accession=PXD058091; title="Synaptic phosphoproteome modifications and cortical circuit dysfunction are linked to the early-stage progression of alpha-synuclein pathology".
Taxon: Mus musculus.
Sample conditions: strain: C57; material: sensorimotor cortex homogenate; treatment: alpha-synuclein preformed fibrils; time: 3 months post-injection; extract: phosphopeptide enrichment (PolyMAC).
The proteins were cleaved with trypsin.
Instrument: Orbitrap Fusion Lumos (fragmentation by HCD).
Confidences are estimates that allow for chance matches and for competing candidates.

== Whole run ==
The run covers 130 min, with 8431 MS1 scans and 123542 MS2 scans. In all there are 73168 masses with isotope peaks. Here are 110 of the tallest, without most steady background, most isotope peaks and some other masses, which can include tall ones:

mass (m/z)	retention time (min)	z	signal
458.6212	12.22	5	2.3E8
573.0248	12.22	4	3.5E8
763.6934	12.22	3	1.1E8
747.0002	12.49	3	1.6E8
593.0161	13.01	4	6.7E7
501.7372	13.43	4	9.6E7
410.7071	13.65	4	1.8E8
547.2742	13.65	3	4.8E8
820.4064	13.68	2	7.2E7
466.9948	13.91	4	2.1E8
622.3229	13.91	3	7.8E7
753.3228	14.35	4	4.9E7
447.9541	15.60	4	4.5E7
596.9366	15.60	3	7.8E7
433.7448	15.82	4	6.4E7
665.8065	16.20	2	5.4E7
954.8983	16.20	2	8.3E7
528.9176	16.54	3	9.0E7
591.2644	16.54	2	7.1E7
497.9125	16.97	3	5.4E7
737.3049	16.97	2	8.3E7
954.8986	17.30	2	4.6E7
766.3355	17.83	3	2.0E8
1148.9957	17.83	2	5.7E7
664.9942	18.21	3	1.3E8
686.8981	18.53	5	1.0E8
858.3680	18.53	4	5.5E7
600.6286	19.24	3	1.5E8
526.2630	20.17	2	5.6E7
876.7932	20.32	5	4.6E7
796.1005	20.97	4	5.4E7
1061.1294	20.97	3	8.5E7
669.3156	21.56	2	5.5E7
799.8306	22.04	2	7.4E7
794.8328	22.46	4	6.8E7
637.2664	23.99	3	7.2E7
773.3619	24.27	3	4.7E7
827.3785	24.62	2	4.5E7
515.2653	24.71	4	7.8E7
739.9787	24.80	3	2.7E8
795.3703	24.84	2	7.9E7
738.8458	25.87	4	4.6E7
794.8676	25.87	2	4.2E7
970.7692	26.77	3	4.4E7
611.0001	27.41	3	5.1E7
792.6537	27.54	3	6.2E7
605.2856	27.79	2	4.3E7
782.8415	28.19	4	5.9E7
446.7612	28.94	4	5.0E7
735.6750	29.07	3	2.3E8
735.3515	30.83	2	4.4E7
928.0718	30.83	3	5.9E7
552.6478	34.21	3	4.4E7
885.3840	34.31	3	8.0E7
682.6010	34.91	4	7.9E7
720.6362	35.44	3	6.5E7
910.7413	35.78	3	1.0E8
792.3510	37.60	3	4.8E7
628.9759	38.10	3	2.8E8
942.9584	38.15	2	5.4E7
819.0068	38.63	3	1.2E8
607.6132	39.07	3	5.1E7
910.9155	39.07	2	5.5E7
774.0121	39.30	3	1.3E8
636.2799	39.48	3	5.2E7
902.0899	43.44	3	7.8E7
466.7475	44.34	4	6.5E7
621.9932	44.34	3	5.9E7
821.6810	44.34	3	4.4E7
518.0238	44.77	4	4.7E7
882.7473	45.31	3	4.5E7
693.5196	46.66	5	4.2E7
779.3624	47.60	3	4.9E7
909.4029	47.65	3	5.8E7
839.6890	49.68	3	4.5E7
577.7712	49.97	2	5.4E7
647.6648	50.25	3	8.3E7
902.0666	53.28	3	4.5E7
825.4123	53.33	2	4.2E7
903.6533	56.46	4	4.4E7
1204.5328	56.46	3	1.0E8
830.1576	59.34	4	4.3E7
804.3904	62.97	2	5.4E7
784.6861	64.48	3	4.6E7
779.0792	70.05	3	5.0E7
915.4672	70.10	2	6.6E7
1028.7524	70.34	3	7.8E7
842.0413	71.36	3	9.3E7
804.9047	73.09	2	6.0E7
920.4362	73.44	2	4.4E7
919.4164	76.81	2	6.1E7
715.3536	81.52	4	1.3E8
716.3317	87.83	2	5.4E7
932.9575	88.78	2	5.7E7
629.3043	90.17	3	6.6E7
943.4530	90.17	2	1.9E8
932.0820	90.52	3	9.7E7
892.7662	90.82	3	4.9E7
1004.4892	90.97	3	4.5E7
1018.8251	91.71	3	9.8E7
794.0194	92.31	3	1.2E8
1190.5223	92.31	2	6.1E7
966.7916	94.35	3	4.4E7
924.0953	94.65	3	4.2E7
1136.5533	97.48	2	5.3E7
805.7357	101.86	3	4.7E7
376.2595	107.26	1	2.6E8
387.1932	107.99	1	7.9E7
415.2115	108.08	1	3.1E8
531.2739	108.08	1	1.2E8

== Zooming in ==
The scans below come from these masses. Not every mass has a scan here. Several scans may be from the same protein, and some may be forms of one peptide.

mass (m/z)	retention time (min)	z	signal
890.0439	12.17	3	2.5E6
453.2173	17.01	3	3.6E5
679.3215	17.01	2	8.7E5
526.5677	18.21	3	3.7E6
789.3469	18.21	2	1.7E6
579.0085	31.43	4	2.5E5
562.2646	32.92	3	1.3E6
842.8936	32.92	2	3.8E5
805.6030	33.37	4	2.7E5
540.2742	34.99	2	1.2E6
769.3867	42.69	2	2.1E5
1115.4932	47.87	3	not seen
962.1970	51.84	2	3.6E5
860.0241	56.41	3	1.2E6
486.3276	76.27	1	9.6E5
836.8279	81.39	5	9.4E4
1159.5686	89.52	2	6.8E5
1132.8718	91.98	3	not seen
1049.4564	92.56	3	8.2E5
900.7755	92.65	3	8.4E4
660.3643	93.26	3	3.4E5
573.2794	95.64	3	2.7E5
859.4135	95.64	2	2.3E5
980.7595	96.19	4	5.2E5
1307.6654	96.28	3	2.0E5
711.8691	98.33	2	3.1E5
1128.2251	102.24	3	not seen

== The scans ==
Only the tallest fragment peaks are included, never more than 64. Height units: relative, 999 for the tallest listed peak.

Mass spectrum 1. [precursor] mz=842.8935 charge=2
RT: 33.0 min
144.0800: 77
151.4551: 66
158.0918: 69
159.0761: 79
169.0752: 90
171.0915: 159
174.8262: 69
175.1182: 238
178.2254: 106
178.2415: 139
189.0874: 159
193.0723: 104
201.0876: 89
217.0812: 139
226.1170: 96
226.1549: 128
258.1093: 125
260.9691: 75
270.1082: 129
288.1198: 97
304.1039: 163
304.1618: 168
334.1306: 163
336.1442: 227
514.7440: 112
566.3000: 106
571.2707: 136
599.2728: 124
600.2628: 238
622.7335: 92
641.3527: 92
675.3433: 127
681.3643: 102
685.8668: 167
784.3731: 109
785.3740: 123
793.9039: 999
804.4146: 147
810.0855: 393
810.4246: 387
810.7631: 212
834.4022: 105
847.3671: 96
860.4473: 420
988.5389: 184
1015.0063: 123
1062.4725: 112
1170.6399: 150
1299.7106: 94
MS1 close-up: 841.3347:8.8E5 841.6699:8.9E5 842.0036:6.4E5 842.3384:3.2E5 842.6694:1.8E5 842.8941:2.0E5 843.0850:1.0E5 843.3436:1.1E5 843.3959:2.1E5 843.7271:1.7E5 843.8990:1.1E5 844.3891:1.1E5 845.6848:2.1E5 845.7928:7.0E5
Suggested sequence: SEAES(ph)LKGKLEEER, probability 99%
Ions assigned: 175.1182 (y1); 304.1618 (y2); 675.3433 (y5); 860.4473 (y7); 988.5389 (y8); 217.0812 (b2); 288.1198 (b3); 158.0918 (y1-NH3); 1170.6399 (y10-H3PO4); 1299.7106 (y11-H3PO4); 685.8668 (y12-H3PO4++); 270.1082 (b3-H2O); 599.2728 (b6-H3PO4); 784.3731 (b8-H3PO4); 189.0874 (a2); 793.9039 (prec-H3PO4++); 201.0876 (internal EA)

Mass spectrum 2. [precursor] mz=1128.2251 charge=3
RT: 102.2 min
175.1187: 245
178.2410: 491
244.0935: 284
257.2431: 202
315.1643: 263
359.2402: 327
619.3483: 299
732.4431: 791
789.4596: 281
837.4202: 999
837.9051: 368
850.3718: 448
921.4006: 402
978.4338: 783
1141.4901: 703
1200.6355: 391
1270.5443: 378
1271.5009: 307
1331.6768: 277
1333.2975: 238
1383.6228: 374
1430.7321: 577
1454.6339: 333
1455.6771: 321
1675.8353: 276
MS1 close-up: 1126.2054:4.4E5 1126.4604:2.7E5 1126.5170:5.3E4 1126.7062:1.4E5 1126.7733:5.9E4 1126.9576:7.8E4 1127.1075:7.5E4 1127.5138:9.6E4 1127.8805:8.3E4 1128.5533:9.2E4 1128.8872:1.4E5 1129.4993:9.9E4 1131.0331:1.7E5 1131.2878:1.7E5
Suggested sequence: (fo)-VLGAHILGPGAGEMVNEAALALEYGASC(cam)EDIAR, probability 35%
Ions assigned: 175.1187 (y1); 359.2402 (y3); 850.3718 (y7); 921.4006 (y8); 978.4338 (y9); 1141.4901 (y10); 1270.5443 (y11); 1383.6228 (y12); 1454.6339 (y13); 619.3483 (b6); 732.4431 (b7); 789.4596 (b8); 1200.6355 (b13); 1331.6768 (b14); 1430.7321 (b15); 837.4202 (b17++); 244.0935 (internal NE)

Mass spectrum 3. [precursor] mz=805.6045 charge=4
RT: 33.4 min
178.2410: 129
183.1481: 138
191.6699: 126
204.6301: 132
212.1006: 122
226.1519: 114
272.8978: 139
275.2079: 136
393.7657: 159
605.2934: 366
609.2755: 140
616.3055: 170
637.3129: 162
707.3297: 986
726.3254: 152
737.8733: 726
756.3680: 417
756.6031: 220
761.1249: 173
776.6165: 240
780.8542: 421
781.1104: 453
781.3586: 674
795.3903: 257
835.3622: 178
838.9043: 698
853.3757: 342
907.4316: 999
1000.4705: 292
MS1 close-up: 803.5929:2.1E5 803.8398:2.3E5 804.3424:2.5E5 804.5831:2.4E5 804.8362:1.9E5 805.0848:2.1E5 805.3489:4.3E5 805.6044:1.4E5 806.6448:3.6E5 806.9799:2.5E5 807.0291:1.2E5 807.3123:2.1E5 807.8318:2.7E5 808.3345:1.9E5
Suggested sequence: GS(ph)ESGRST(ph)PSLSVHSDSRPPSSTYQQAPR as its M+1 isotope, probability 15%; or GSES(ph)GRST(ph)PSLSVHSDSRPPSSTYQQAPR as its M+1 isotope, probability 10%; or GSESGRS(ph)T(ph)PSLSVHSDSRPPSSTYQQAPR as its M+1 isotope, probability 5%
Ions assigned, taking the likeliest candidate: 616.3055 (y11++); 737.8733 (y13++); 795.3903 (y14++); 838.9043 (y15++); 907.4316 (y16++); 605.2934 (y16+++); 1000.4705 (y18++); 780.8542 (prec-H3PO4++++); 781.1104 (prec-H3PO4++++ 13C); 781.3586 (prec-H3PO4++++ 13C2)

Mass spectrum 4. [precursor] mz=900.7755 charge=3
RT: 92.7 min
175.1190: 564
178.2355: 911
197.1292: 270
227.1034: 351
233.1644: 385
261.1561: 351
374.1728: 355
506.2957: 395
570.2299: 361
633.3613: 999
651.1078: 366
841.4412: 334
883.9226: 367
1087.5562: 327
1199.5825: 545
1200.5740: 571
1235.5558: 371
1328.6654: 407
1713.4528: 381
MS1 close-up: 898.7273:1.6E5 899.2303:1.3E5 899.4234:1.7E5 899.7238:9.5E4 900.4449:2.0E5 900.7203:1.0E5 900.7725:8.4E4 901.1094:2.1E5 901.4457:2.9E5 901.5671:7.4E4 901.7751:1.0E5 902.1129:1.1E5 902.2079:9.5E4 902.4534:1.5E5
Suggested sequence: unidentified

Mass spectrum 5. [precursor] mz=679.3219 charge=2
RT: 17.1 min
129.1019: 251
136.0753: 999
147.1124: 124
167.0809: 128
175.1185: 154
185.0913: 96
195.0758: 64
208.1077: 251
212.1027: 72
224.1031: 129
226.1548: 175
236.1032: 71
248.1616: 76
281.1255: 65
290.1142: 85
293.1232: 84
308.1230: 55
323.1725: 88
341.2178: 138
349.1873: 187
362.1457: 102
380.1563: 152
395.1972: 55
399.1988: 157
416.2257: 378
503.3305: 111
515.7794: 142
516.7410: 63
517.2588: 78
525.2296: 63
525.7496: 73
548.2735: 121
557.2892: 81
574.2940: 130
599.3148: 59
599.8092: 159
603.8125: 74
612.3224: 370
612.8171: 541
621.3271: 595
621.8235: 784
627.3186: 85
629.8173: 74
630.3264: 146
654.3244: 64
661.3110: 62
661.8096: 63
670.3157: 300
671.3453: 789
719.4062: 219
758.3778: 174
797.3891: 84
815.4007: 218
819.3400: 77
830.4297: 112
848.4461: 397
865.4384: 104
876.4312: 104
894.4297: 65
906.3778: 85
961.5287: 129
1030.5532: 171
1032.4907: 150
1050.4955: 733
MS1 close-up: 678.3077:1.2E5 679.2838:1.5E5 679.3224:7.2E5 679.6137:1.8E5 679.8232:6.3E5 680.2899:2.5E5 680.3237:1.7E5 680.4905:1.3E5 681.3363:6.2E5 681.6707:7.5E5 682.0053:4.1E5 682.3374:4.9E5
Suggested sequence: QTS(ph)IETDRVTK, probability 95%
Ions assigned: 147.1124 (y1); 248.1616 (y2); 503.3305 (y4); 719.4062 (y6); 848.4461 (y7); 961.5287 (y8); 129.1019 (y1-H2O); 830.4297 (y7-H2O); 1030.5532 (y9-H3PO4); 515.7794 (y9-H3PO4++); 212.1027 (b2-H2O); 557.2892 (b10-H3PO4++); 630.3264 (prec-H3PO4++); 670.3157 (prec-H2O++)

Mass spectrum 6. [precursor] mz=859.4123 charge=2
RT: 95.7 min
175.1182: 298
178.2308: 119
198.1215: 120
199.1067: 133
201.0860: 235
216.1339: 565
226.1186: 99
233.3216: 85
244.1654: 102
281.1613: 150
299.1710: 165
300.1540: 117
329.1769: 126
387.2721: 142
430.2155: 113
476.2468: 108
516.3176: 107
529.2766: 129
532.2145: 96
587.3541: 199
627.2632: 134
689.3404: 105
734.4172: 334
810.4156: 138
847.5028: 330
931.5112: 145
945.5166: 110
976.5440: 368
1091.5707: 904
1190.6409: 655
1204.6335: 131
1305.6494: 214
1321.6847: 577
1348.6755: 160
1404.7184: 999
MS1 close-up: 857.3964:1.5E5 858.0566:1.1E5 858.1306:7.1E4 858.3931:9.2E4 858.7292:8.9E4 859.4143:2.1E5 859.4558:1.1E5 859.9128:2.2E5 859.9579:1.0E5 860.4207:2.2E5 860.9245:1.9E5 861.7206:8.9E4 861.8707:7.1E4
Suggested sequence: SKT(ph)MVDELFAEIVR, probability 98%
Ions assigned: 175.1182 (y1); 387.2721 (y3); 516.3176 (y4); 587.3541 (y5); 734.4172 (y6); 847.5028 (y7); 976.5440 (y8); 1091.5707 (y9); 1190.6409 (y10); 1321.6847 (y11); 216.1339 (b2); 627.2632 (b5); 1404.7184 (y12-H3PO4); 198.1215 (b2-H2O); 199.1067 (b2-NH3); 299.1710 (b3-H3PO4); 430.2155 (b4-H3PO4); 529.2766 (b5-H3PO4); 810.4156 (prec-H3PO4++); 201.0860 (internal AE)

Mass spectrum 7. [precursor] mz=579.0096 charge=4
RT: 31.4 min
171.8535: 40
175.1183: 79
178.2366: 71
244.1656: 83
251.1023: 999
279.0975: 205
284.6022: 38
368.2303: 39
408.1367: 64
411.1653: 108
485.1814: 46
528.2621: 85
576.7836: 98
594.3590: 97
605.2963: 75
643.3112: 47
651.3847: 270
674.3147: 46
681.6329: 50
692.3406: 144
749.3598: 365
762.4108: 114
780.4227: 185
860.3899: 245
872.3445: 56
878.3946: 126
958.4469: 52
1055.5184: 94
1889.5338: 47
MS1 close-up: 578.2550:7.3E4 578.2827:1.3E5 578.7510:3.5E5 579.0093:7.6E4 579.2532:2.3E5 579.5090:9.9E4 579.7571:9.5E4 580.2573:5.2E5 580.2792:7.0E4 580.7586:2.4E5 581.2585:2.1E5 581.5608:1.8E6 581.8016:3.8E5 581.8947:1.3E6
Suggested sequence: QLSHDQES(ph)VGPPSLDGQHSSK, probability 50%; or QLS(ph)HDQESVGPPSLDGQHSSK, probability 35%
Ions assigned, taking the likeliest candidate: 643.3112 (y6); 958.4469 (y9); 1055.5184 (y10); 528.2621 (y10++); 576.7836 (y11++); 605.2963 (y12++)

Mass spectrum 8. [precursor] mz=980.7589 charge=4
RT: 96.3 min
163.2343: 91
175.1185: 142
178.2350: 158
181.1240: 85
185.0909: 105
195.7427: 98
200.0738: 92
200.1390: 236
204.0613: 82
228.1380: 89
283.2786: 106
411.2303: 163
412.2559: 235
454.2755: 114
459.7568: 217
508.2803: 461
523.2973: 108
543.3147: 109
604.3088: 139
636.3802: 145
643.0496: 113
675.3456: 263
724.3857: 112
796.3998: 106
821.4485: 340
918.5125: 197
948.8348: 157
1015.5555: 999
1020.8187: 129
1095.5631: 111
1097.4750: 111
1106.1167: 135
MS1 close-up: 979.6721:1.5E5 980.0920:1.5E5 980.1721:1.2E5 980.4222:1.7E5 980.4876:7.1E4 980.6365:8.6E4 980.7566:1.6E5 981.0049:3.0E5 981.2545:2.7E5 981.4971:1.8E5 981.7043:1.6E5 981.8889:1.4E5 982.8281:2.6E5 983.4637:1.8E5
Suggested sequence: TAS(ph)LPAIPNPFPELTGAAPGSPPSVAPSSLPPPPSQPPAK, probability 20%; or TASLPAIPNPFPELTGAAPGS(ph)PPSVAPSSLPPPPSQPPAK, probability 15%; or T(ph)ASLPAIPNPFPELTGAAPGSPPSVAPSSLPPPPSQPPAK, probability 10%
Ions assigned, taking the likeliest candidate: 412.2559 (y4); 724.3857 (y7); 821.4485 (y8); 411.2303 (y8++); 918.5125 (y9); 459.7568 (y9++); 1015.5555 (y10); 508.2803 (y10++); 200.1390 (y2-H2O); 523.2973 (b6-H3PO4); 636.3802 (b7-H3PO4); 185.0909 (internal SP); 604.3088 (internal PPPPSQ)

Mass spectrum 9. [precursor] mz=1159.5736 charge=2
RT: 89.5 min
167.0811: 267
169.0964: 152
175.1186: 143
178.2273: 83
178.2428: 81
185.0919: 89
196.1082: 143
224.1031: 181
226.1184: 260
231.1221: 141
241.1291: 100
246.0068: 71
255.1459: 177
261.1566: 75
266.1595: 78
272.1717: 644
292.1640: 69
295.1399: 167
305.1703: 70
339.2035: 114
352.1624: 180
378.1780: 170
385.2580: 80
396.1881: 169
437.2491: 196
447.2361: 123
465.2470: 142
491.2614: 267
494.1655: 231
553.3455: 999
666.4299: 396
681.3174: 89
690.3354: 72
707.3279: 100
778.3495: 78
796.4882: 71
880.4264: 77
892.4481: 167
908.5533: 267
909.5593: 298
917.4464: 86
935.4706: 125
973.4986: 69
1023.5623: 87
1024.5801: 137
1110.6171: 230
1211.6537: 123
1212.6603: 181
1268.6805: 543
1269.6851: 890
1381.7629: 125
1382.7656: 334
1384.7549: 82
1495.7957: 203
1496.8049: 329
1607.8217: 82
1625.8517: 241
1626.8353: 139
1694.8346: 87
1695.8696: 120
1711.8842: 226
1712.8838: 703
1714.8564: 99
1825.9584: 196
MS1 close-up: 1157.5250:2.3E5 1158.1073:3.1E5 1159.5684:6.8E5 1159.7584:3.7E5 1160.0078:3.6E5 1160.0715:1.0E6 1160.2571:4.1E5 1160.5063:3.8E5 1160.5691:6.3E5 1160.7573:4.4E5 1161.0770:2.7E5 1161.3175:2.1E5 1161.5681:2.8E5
Suggested sequence: TS(ph)PQLSENLGTSDLELPAIPR, probability 95%
Ions assigned: 175.1186 (y1); 272.1717 (y2); 385.2580 (y3); 553.3455 (y5); 666.4299 (y6); 908.5533 (y8); 1110.6171 (y10); 1211.6537 (y11); 1268.6805 (y12); 1381.7629 (y13); 1495.7957 (y14); 1711.8842 (y16); 494.1655 (b4); 255.1459 (y2-NH3); 1607.8217 (y15-NH3); 1694.8346 (y16-NH3); 396.1881 (b4-H3PO4); 339.2035 (internal PQL); 909.5593 (y8 13C); 1212.6603 (y11 13C); 1496.8049 (y14 13C)

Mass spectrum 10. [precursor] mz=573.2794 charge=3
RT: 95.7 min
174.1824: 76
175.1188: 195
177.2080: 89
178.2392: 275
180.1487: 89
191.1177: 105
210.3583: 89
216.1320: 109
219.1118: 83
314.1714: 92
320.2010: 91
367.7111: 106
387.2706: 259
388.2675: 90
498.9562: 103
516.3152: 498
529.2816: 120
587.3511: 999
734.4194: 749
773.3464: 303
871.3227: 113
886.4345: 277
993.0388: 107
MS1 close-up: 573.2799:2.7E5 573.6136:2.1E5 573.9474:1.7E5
The same neutral mass as scan 6, in a different charge state and at about the same time. The peaks in common include scan 6's b2, y1, y3, y4, y5 and y6.
Suggested sequence: SKT(ph)MVDELFAEIVR, probability 55%; or S(ph)KTMVDELFAEIVR, probability 40%
Ions assigned, taking the likeliest candidate: 175.1188 (y1); 387.2706 (y3); 516.3152 (y4); 587.3511 (y5); 734.4194 (y6); 367.7111 (y6++); 216.1320 (b2); 871.3227 (b7); 529.2816 (b5-H3PO4); 773.3464 (b7-H3PO4); 886.4345 (b8-H3PO4); 191.1177 (internal FA-CO); 219.1118 (internal FA); 314.1714 (internal AEI)

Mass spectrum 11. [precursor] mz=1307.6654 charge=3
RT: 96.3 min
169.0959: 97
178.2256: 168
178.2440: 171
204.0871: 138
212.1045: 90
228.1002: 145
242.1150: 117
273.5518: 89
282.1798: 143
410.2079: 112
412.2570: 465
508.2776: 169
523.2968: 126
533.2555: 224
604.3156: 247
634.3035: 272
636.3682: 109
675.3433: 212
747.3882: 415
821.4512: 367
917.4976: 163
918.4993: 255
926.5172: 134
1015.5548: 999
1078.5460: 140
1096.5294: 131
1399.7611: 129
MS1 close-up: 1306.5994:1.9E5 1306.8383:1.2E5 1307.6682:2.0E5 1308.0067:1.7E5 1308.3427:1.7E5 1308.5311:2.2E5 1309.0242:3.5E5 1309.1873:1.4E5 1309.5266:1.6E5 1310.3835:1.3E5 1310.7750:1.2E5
Suggested sequence: TASLPAIPNPFPELTGAAPGS(ph)PPSVAPSSLPPPPSQPPAK as its M+1 isotope, probability 25%; or TAS(ph)LPAIPNPFPELTGAAPGSPPSVAPSSLPPPPSQPPAK as its M+1 isotope, probability 15%; or TASLPAIPNPFPELTGAAPGSPPS(ph)VAPSSLPPPPSQPPAK as its M+1 isotope, probability 5%; or T(ph)ASLPAIPNPFPELTGAAPGSPPSVAPSSLPPPPSQPPAK as its M+1 isotope, probability 5%
Ions assigned, taking the likeliest candidate: 412.2570 (y4); 821.4512 (y8); 918.4993 (y9); 1015.5548 (y10); 508.2776 (y10++); 1399.7611 (y14); 917.4976 (y19-NH3++); 242.1150 (b3-H2O); 523.2968 (b6-H2O); 636.3682 (b7-H2O); 169.0959 (internal PA); 212.1045 (internal PN); 282.1798 (internal LPA)

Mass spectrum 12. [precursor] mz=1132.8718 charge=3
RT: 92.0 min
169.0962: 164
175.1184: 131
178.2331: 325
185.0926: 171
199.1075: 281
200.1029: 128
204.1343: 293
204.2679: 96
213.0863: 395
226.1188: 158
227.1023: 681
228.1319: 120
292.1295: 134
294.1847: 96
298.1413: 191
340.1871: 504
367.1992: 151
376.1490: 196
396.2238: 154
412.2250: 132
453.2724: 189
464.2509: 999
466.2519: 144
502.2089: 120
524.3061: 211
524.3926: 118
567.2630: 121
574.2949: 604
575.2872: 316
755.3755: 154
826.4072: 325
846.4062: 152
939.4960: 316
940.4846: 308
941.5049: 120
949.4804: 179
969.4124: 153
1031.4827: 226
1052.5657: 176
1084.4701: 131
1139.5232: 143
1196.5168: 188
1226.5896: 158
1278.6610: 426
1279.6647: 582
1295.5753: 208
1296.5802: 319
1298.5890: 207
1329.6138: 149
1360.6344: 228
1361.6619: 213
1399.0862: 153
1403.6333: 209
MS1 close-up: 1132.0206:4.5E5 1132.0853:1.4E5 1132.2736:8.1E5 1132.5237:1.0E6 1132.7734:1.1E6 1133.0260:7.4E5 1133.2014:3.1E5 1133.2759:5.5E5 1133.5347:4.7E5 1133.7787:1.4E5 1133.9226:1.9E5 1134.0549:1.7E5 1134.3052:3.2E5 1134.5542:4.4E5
Suggested sequence: S(ph)SSLNSTDSGSGLLLPGLQAASELGQSGQPSSQR, probability 15%; or SSSLNS(ph)TDSGSGLLLPGLQAASELGQSGQPSSQR, probability 10%; or SSS(ph)LNSTDSGSGLLLPGLQAASELGQSGQPSSQR, probability 10%; or SS(ph)SLNSTDSGSGLLLPGLQAASELGQSGQPSSQR, probability 10%
Ions assigned, taking the likeliest candidate: 175.1184 (y1); 574.2949 (y5); 846.4062 (y8); 1031.4827 (y10); 1360.6344 (y13); 949.4804 (y19++)

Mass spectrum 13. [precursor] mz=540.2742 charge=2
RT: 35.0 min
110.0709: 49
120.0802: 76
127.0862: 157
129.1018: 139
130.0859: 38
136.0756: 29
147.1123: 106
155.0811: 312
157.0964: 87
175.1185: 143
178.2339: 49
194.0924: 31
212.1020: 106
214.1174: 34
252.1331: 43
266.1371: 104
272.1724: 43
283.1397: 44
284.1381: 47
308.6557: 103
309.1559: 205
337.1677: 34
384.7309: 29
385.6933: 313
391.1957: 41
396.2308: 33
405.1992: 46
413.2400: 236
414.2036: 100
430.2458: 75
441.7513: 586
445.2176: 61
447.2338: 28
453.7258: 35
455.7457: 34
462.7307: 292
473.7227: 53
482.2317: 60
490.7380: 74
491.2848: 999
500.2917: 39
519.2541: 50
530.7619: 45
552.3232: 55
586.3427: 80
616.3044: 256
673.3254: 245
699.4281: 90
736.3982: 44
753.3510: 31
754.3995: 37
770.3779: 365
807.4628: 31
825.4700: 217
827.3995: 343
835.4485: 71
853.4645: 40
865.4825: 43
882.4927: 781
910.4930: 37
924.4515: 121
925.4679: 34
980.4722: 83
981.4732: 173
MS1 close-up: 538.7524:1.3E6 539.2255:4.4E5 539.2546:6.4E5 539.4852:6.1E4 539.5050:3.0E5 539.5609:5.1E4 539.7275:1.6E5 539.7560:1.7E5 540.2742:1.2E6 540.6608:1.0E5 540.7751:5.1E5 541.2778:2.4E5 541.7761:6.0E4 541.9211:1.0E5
Suggested sequence: VGGS(ph)IRPWK, probability 99%
Ions assigned: 147.1123 (y1); 430.2458 (y3); 586.3427 (y4); 699.4281 (y5); 980.4722 (y8); 490.7380 (y8++); 157.0964 (b2); 214.1174 (b3); 130.0859 (y1-NH3); 384.7309 (y6-H3PO4++); 825.4700 (y7-H3PO4); 413.2400 (y7-H3PO4++); 882.4927 (y8-H3PO4); 441.7513 (y8-H3PO4++); 283.1397 (b4-H3PO4); 552.3232 (b6-H3PO4); 835.4485 (b8-H3PO4); 129.1018 (a2); 491.2848 (prec-H3PO4++); 284.1381 (internal PW)

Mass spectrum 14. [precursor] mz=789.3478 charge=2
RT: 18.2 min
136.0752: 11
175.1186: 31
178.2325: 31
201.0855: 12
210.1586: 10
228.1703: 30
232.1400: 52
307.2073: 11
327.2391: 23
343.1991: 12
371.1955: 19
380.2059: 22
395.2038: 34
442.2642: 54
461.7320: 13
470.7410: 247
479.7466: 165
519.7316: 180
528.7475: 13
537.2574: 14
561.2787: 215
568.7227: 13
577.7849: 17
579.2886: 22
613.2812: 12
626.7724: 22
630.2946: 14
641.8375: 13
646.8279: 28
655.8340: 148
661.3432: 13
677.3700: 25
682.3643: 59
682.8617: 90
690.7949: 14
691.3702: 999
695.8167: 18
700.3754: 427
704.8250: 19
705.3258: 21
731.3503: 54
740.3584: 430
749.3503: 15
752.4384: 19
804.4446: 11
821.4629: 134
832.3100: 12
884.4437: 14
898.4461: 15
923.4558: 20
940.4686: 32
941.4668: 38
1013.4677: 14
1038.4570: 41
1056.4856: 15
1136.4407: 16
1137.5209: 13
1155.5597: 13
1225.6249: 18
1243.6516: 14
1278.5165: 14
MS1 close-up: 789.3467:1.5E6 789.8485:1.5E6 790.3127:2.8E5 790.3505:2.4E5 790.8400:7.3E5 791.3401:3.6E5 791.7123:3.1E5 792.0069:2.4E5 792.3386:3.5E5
Suggested sequence: VKVDGPRS(ph)PS(ph)YGR, probability 99%
Ions assigned: 175.1186 (y1); 232.1400 (y2); 395.2038 (y3); 568.7227 (y9++); 228.1703 (b2); 327.2391 (b3); 442.2642 (b4); 752.4384 (b7); 561.2787 (y5-H3PO4); 1038.4570 (y9-H3PO4); 519.7316 (y9-H3PO4++); 626.7724 (y11-H3PO4++); 210.1586 (b2-H2O); 821.4629 (b8-H3PO4); 740.3584 (prec-H3PO4++); 343.1991 (internal KVD); 136.0752 (imm(Y))

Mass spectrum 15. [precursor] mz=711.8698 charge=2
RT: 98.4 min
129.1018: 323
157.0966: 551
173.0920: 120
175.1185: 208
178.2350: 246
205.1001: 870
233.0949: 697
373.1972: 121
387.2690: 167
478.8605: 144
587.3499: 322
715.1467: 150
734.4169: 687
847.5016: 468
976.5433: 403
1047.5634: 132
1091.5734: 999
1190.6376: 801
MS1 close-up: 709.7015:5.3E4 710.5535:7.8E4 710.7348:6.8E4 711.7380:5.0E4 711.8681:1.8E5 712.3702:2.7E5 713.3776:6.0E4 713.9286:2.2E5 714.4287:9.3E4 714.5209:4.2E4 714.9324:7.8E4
Relative to scan 6, the neutral mass is about 295.08 Da lighter. Recurring here: scan 6's y1, y3, y5, y6, y7, y8, y9 and y10.
Suggested sequence: TMVDELFAEIVR, probability 99%
Ions assigned: 175.1185 (y1); 387.2690 (y3); 587.3499 (y5); 734.4169 (y6); 847.5016 (y7); 976.5433 (y8); 1091.5734 (y9); 1190.6376 (y10); 233.0949 (b2); 205.1001 (a2)

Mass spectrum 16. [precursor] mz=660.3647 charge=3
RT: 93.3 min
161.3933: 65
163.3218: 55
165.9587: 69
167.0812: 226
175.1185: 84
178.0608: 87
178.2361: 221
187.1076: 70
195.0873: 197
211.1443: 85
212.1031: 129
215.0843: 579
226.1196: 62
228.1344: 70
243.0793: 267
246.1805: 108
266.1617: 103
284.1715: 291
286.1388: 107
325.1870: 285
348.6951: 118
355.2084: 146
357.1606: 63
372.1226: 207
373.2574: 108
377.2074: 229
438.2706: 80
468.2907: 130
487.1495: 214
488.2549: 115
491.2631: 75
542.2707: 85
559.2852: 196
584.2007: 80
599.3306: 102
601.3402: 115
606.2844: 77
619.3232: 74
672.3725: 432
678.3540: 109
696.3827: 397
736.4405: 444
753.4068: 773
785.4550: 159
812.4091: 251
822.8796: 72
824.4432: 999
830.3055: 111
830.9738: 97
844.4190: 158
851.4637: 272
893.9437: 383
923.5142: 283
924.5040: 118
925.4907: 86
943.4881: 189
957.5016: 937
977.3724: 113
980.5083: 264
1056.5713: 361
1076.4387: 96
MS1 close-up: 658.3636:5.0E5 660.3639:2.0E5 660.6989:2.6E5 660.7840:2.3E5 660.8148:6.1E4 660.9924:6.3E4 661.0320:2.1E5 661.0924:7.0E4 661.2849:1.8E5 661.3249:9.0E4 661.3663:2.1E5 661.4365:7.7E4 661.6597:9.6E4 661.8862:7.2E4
Suggested sequence: IPNIYAIGDVVAGPMLAHK, probability 98%
Ions assigned: 284.1715 (y2); 355.2084 (y3); 468.2907 (y4); 599.3306 (y5); 696.3827 (y6); 348.6951 (y6++); 753.4068 (y7); 377.2074 (y7++); 824.4432 (y8); 923.5142 (y9); 211.1443 (b2); 325.1870 (b3); 438.2706 (b4); 672.3725 (b6); 785.4550 (b7); 957.5016 (b9); 1056.5713 (b10); 266.1617 (y2-H2O); 212.1031 (internal PN); 226.1196 (internal AGP); 228.1344 (internal NI); 286.1388 (internal IGD); 357.1606 (internal AGPM); 559.2852 (internal PNIYA)

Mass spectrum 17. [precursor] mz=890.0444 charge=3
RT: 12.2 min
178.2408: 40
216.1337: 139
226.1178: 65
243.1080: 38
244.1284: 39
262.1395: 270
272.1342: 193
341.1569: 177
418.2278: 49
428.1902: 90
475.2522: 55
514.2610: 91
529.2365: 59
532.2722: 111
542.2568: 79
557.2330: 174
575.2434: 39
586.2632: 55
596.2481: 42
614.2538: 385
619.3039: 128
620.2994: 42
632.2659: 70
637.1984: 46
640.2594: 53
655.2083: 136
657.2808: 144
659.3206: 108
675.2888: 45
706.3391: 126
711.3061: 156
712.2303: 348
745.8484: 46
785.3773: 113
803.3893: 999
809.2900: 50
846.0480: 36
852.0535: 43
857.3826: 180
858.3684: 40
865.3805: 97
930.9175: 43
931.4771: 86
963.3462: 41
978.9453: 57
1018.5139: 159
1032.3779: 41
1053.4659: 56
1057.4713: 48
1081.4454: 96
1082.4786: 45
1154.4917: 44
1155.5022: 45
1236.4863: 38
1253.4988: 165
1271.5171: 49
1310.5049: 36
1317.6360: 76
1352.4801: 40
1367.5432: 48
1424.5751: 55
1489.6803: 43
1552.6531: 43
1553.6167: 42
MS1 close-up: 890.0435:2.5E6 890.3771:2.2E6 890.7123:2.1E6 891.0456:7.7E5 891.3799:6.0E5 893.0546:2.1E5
Suggested sequence: RDS(ph)SEGPPGSEGDGGGQSKPSSGGGVDK, probability 90%; or RDSS(ph)EGPPGSEGDGGGQSKPSSGGGVDK, probability 10%
Ions assigned, taking the likeliest candidate: 262.1395 (y2); 418.2278 (y4); 475.2522 (y5); 532.2722 (y6); 619.3039 (y7); 706.3391 (y8); 803.3893 (y9); 931.4771 (y10); 1018.5139 (y11); 1317.6360 (y15); 659.3206 (y15++); 1489.6803 (y17); 978.9453 (y22++); 272.1342 (b2); 655.2083 (b5); 712.2303 (b6); 809.2900 (b7); 963.3462 (b9); 244.1284 (y2-H2O); 514.2610 (y6-H2O); 785.3773 (y9-H2O); 341.1569 (b3-H3PO4); 428.1902 (b4-H3PO4); 557.2330 (b5-H3PO4); 637.1984 (b5-H2O); 614.2538 (b6-H3PO4); 711.3061 (b7-H3PO4); 865.3805 (b9-H3PO4); 1032.3779 (b10-H2O); 1081.4454 (b11-H3PO4); 1253.4988 (b13-H3PO4); 1310.5049 (b14-H3PO4); 1367.5432 (b15-H3PO4); 1424.5751 (b16-H3PO4); 857.3826 (prec-H3PO4+++); 216.1337 (internal SK); 243.1080 (internal GGQ)

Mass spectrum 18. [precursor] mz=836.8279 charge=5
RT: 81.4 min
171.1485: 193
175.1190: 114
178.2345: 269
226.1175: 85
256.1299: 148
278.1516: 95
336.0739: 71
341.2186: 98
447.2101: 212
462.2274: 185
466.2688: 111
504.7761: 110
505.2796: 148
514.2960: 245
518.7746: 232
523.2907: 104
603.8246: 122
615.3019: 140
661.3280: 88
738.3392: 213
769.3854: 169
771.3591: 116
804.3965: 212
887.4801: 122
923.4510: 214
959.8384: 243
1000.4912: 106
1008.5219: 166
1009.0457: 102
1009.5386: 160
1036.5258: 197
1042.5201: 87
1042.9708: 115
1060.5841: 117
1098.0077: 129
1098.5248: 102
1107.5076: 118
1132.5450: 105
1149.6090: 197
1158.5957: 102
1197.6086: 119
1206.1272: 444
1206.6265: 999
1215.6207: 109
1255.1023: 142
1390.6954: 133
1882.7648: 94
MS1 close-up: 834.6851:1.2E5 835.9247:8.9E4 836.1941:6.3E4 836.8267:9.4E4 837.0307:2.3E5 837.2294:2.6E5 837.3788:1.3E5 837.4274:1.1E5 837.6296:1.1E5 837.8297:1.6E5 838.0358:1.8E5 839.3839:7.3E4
Suggested sequence: ATHHPAPGPGLLGPPSAIPGLQNQQLLGERVEEHS(ph)PLER, probability 90%
Ions assigned: 175.1190 (y1); 514.2960 (y4); 1000.4912 (y16++); 1255.1023 (y21++); 1390.6954 (y24++); 447.2101 (b4); 615.3019 (b6); 769.3854 (b8); 923.4510 (b10); 462.2274 (b10++); 1036.5258 (b11); 518.7746 (b11++); 1149.6090 (b12); 1206.6265 (b13); 603.8246 (b13++); 887.4801 (y15-H3PO4++); 1008.5219 (y17-H3PO4++); 1206.1272 (y21-H3PO4++); 226.1175 (internal APG); 256.1299 (internal PSA); 341.2186 (internal GLLG); 466.2688 (internal PPSAI); 523.2907 (internal PSAIPG)

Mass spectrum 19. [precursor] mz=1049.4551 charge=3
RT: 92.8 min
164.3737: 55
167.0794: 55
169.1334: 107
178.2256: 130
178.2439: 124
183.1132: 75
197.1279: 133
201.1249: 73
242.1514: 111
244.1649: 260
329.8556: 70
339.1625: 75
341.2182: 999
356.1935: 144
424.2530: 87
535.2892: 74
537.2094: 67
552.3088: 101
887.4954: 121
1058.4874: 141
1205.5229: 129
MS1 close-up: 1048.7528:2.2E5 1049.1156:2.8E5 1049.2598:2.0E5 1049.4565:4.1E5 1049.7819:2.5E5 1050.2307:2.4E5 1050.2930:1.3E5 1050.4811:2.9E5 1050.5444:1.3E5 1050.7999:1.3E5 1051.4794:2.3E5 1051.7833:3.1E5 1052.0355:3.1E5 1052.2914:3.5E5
Suggested sequence: S(ph)APVLNQIFEEGESDDEFDMDENLPPK as its M+1 isotope, probability 30%; or SAPVLNQIFEEGES(ph)DDEFDMDENLPPK as its M+1 isotope, probability 25%
Ions assigned, taking the likeliest candidate: 244.1649 (y2); 341.2182 (y3); 1058.4874 (y9); 169.1334 (internal PV-CO); 197.1279 (internal PV); 242.1514 (internal QI); 356.1935 (internal LNQ); 424.2530 (internal PVLN)

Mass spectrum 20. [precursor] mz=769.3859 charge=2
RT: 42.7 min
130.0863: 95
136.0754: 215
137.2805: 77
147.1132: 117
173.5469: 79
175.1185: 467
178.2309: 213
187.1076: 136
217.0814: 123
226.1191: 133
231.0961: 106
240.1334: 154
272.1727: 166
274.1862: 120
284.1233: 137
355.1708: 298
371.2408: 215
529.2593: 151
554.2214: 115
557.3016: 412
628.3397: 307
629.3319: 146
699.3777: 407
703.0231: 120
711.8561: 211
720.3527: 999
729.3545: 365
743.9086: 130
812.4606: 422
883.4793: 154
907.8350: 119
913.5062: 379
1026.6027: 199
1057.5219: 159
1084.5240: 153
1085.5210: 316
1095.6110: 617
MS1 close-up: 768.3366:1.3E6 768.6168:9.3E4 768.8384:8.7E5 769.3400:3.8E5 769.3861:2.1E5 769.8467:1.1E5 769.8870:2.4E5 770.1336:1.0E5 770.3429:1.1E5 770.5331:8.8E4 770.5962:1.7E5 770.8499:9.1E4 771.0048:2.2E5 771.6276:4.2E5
Suggested sequence: SEKS(ph)LTLAAPGEVR, probability 99%
Ions assigned: 175.1185 (y1); 274.1862 (y2); 557.3016 (y5); 628.3397 (y6); 699.3777 (y7); 812.4606 (y8); 913.5062 (y9); 1026.6027 (y10); 217.0814 (b2); 1095.6110 (y11-H3PO4); 883.4793 (b9-H3PO4); 226.1191 (internal APG); 240.1334 (internal AAP); 284.1233 (internal PGE)

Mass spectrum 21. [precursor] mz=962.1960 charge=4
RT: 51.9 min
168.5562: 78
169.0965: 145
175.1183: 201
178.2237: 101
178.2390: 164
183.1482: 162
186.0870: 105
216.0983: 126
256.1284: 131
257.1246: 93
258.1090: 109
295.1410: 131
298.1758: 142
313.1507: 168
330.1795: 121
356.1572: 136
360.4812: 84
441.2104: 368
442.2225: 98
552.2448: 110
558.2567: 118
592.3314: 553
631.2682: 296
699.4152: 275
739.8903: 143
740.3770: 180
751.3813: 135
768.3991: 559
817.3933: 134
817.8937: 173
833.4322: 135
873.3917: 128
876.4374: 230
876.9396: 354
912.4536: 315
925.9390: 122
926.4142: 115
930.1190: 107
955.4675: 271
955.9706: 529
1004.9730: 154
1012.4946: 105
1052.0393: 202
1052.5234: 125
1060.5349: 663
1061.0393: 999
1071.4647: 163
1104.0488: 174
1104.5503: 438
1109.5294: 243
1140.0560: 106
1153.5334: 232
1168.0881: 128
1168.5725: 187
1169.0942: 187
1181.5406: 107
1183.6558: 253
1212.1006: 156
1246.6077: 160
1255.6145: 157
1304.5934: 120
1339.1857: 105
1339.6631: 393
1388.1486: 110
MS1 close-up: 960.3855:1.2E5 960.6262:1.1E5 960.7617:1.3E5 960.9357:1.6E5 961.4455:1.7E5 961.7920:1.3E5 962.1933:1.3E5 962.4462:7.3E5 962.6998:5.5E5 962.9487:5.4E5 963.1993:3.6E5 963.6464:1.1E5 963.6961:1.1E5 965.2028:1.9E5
Suggested sequence: ANSTQEPSQQPASSGASPLSASEGPES(ph)PGSSRPSVAGLR, probability 90%
Ions assigned: 175.1183 (y1); 699.4152 (y7); 1183.6558 (y12); 592.3314 (y12++); 817.3933 (y16++); 1109.5294 (y22++); 1388.1486 (y29++); 186.0870 (b2); 631.2682 (b6); 1071.4647 (b10); 739.8903 (y15-H3PO4++); 768.3991 (y16-H3PO4++); 873.3917 (y17-NH3++); 876.4374 (y18-H3PO4++); 955.4675 (y20-H3PO4++); 1060.5349 (y22-H3PO4++); 1104.0488 (y23-H3PO4++); 1168.0881 (y25-H3PO4++); 356.1572 (b4-H2O); 216.0983 (internal SGA); 256.1284 (internal PAS); 295.1410 (internal PSQ-H2O); 298.1758 (internal SPL); 313.1507 (internal PSQ); 441.2104 (internal PSQQ); 817.8937 (y16++ 13C); 876.9396 (y18-H3PO4++ 13C); 955.9706 (y20-H3PO4++ 13C); 1061.0393 (y22-H3PO4++ 13C); 1104.5503 (y23-H3PO4++ 13C)

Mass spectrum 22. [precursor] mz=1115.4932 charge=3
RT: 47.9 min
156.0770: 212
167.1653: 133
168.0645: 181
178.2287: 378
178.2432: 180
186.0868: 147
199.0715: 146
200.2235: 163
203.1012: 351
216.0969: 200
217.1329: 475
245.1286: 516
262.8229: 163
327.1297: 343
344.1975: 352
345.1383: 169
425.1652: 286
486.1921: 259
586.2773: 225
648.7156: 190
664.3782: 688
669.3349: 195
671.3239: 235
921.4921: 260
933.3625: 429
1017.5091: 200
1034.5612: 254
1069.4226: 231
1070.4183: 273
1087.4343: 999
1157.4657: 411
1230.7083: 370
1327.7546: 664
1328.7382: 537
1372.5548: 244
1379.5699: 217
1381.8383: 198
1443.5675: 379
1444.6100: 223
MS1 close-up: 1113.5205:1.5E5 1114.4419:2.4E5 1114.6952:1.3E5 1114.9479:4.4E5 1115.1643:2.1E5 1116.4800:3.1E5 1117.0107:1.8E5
Suggested sequence: GSETS(ph)AVVTEEDDDDEDAAPPVIAPRPDHTK as its M+1 isotope, probability 35%; or GS(ph)ETSAVVTEEDDDDEDAAPPVIAPRPDHTK as its M+1 isotope, probability 10%; or GSET(ph)SAVVTEEDDDDEDAAPPVIAPRPDHTK as its M+1 isotope, probability 10%; or GSETSAVVT(ph)EEDDDDEDAAPPVIAPRPDHTK as its M+1 isotope, probability 5%
Ions assigned, taking the likeliest candidate: 921.4921 (y8); 1034.5612 (y9); 1230.7083 (y11); 1327.7546 (y12); 664.3782 (y12++)

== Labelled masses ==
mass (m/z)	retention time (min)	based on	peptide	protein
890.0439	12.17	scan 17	RDS(ph)SEGPPGSEGDGGGQSKPSSGGGVDK (site uncertain)	Snrk
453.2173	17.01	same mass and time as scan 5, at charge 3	QTS(ph)IETDRVTK	Rabgef1
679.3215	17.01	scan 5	QTS(ph)IETDRVTK	Rabgef1
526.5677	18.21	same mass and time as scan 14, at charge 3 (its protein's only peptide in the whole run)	VKVDGPRS(ph)PS(ph)YGR	Srsf1 (rests on one peptide)
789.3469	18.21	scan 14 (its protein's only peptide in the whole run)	VKVDGPRS(ph)PS(ph)YGR	Srsf1 (rests on one peptide)
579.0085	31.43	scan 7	QLSHDQES(ph)VGPPSLDGQHSSK (site uncertain)	Arhgap21
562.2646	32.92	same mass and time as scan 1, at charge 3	SEAES(ph)LKGKLEEER	Gnb5
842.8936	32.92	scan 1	SEAES(ph)LKGKLEEER	Gnb5
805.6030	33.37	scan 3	GS(ph)ESGRST(ph)PSLSVHSDSRPPSSTYQQAPR as its M+1 isotope (only a guess)	Ablim2, if the peptide is right
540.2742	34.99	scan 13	VGGS(ph)IRPWK	Arhgap21
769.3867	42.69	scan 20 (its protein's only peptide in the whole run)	SEKS(ph)LTLAAPGEVR	Kcna6 (rests on one peptide)
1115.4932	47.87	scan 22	GSETS(ph)AVVTEEDDDDEDAAPPVIAPRPDHTK as its M+1 isotope (only a guess)	Pak2, if the peptide is right
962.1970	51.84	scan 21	ANSTQEPSQQPASSGASPLSASEGPES(ph)PGSSRPSVAGLR	Pdlim5
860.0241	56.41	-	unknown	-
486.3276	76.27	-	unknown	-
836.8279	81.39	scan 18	ATHHPAPGPGLLGPPSAIPGLQNQQLLGERVEEHS(ph)PLER	Cacnb3
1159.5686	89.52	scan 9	TS(ph)PQLSENLGTSDLELPAIPR	Arhgap21
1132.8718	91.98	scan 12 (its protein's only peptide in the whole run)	S(ph)SSLNSTDSGSGLLLPGLQAASELGQSGQPSSQR (only a guess)	Tecpr2, if the peptide is right (rests on one peptide)
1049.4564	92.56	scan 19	S(ph)APVLNQIFEEGESDDEFDMDENLPPK as its M+1 isotope (only a guess)	Snrk, if the peptide is right
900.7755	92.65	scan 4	unknown	-
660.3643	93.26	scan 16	IPNIYAIGDVVAGPMLAHK	Dld
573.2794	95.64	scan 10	SKT(ph)MVDELFAEIVR (site uncertain)	Rap2a
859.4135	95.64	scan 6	SKT(ph)MVDELFAEIVR	Rap2a
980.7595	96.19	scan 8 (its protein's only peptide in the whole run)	TAS(ph)LPAIPNPFPELTGAAPGSPPSVAPSSLPPPPSQPPAK (only a guess)	Grb10, if the peptide is right (rests on one peptide)
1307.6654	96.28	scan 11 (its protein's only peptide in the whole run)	TASLPAIPNPFPELTGAAPGS(ph)PPSVAPSSLPPPPSQPPAK as its M+1 isotope (only a guess)	Grb10, if the peptide is right (rests on one peptide)
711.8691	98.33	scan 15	TMVDELFAEIVR	Rap2a
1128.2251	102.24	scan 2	(fo)-VLGAHILGPGAGEMVNEAALALEYGASC(cam)EDIAR (only a guess)	Dld, if the peptide is right

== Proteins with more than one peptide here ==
- Scans 6, 10 and 15: 2 peptides of Ras-related protein Rap-2a (Rap2a, Q80ZJ1). These scans cover residues 149-162 of its 183 residues.
- Scans 7, 9 and 13: 3 peptides of Rho GTPase-activating protein 21 (Arhgap21, Q6DFV3). These scans cover residues 686-706, 849-869 and 945-953 of its 1945 residues.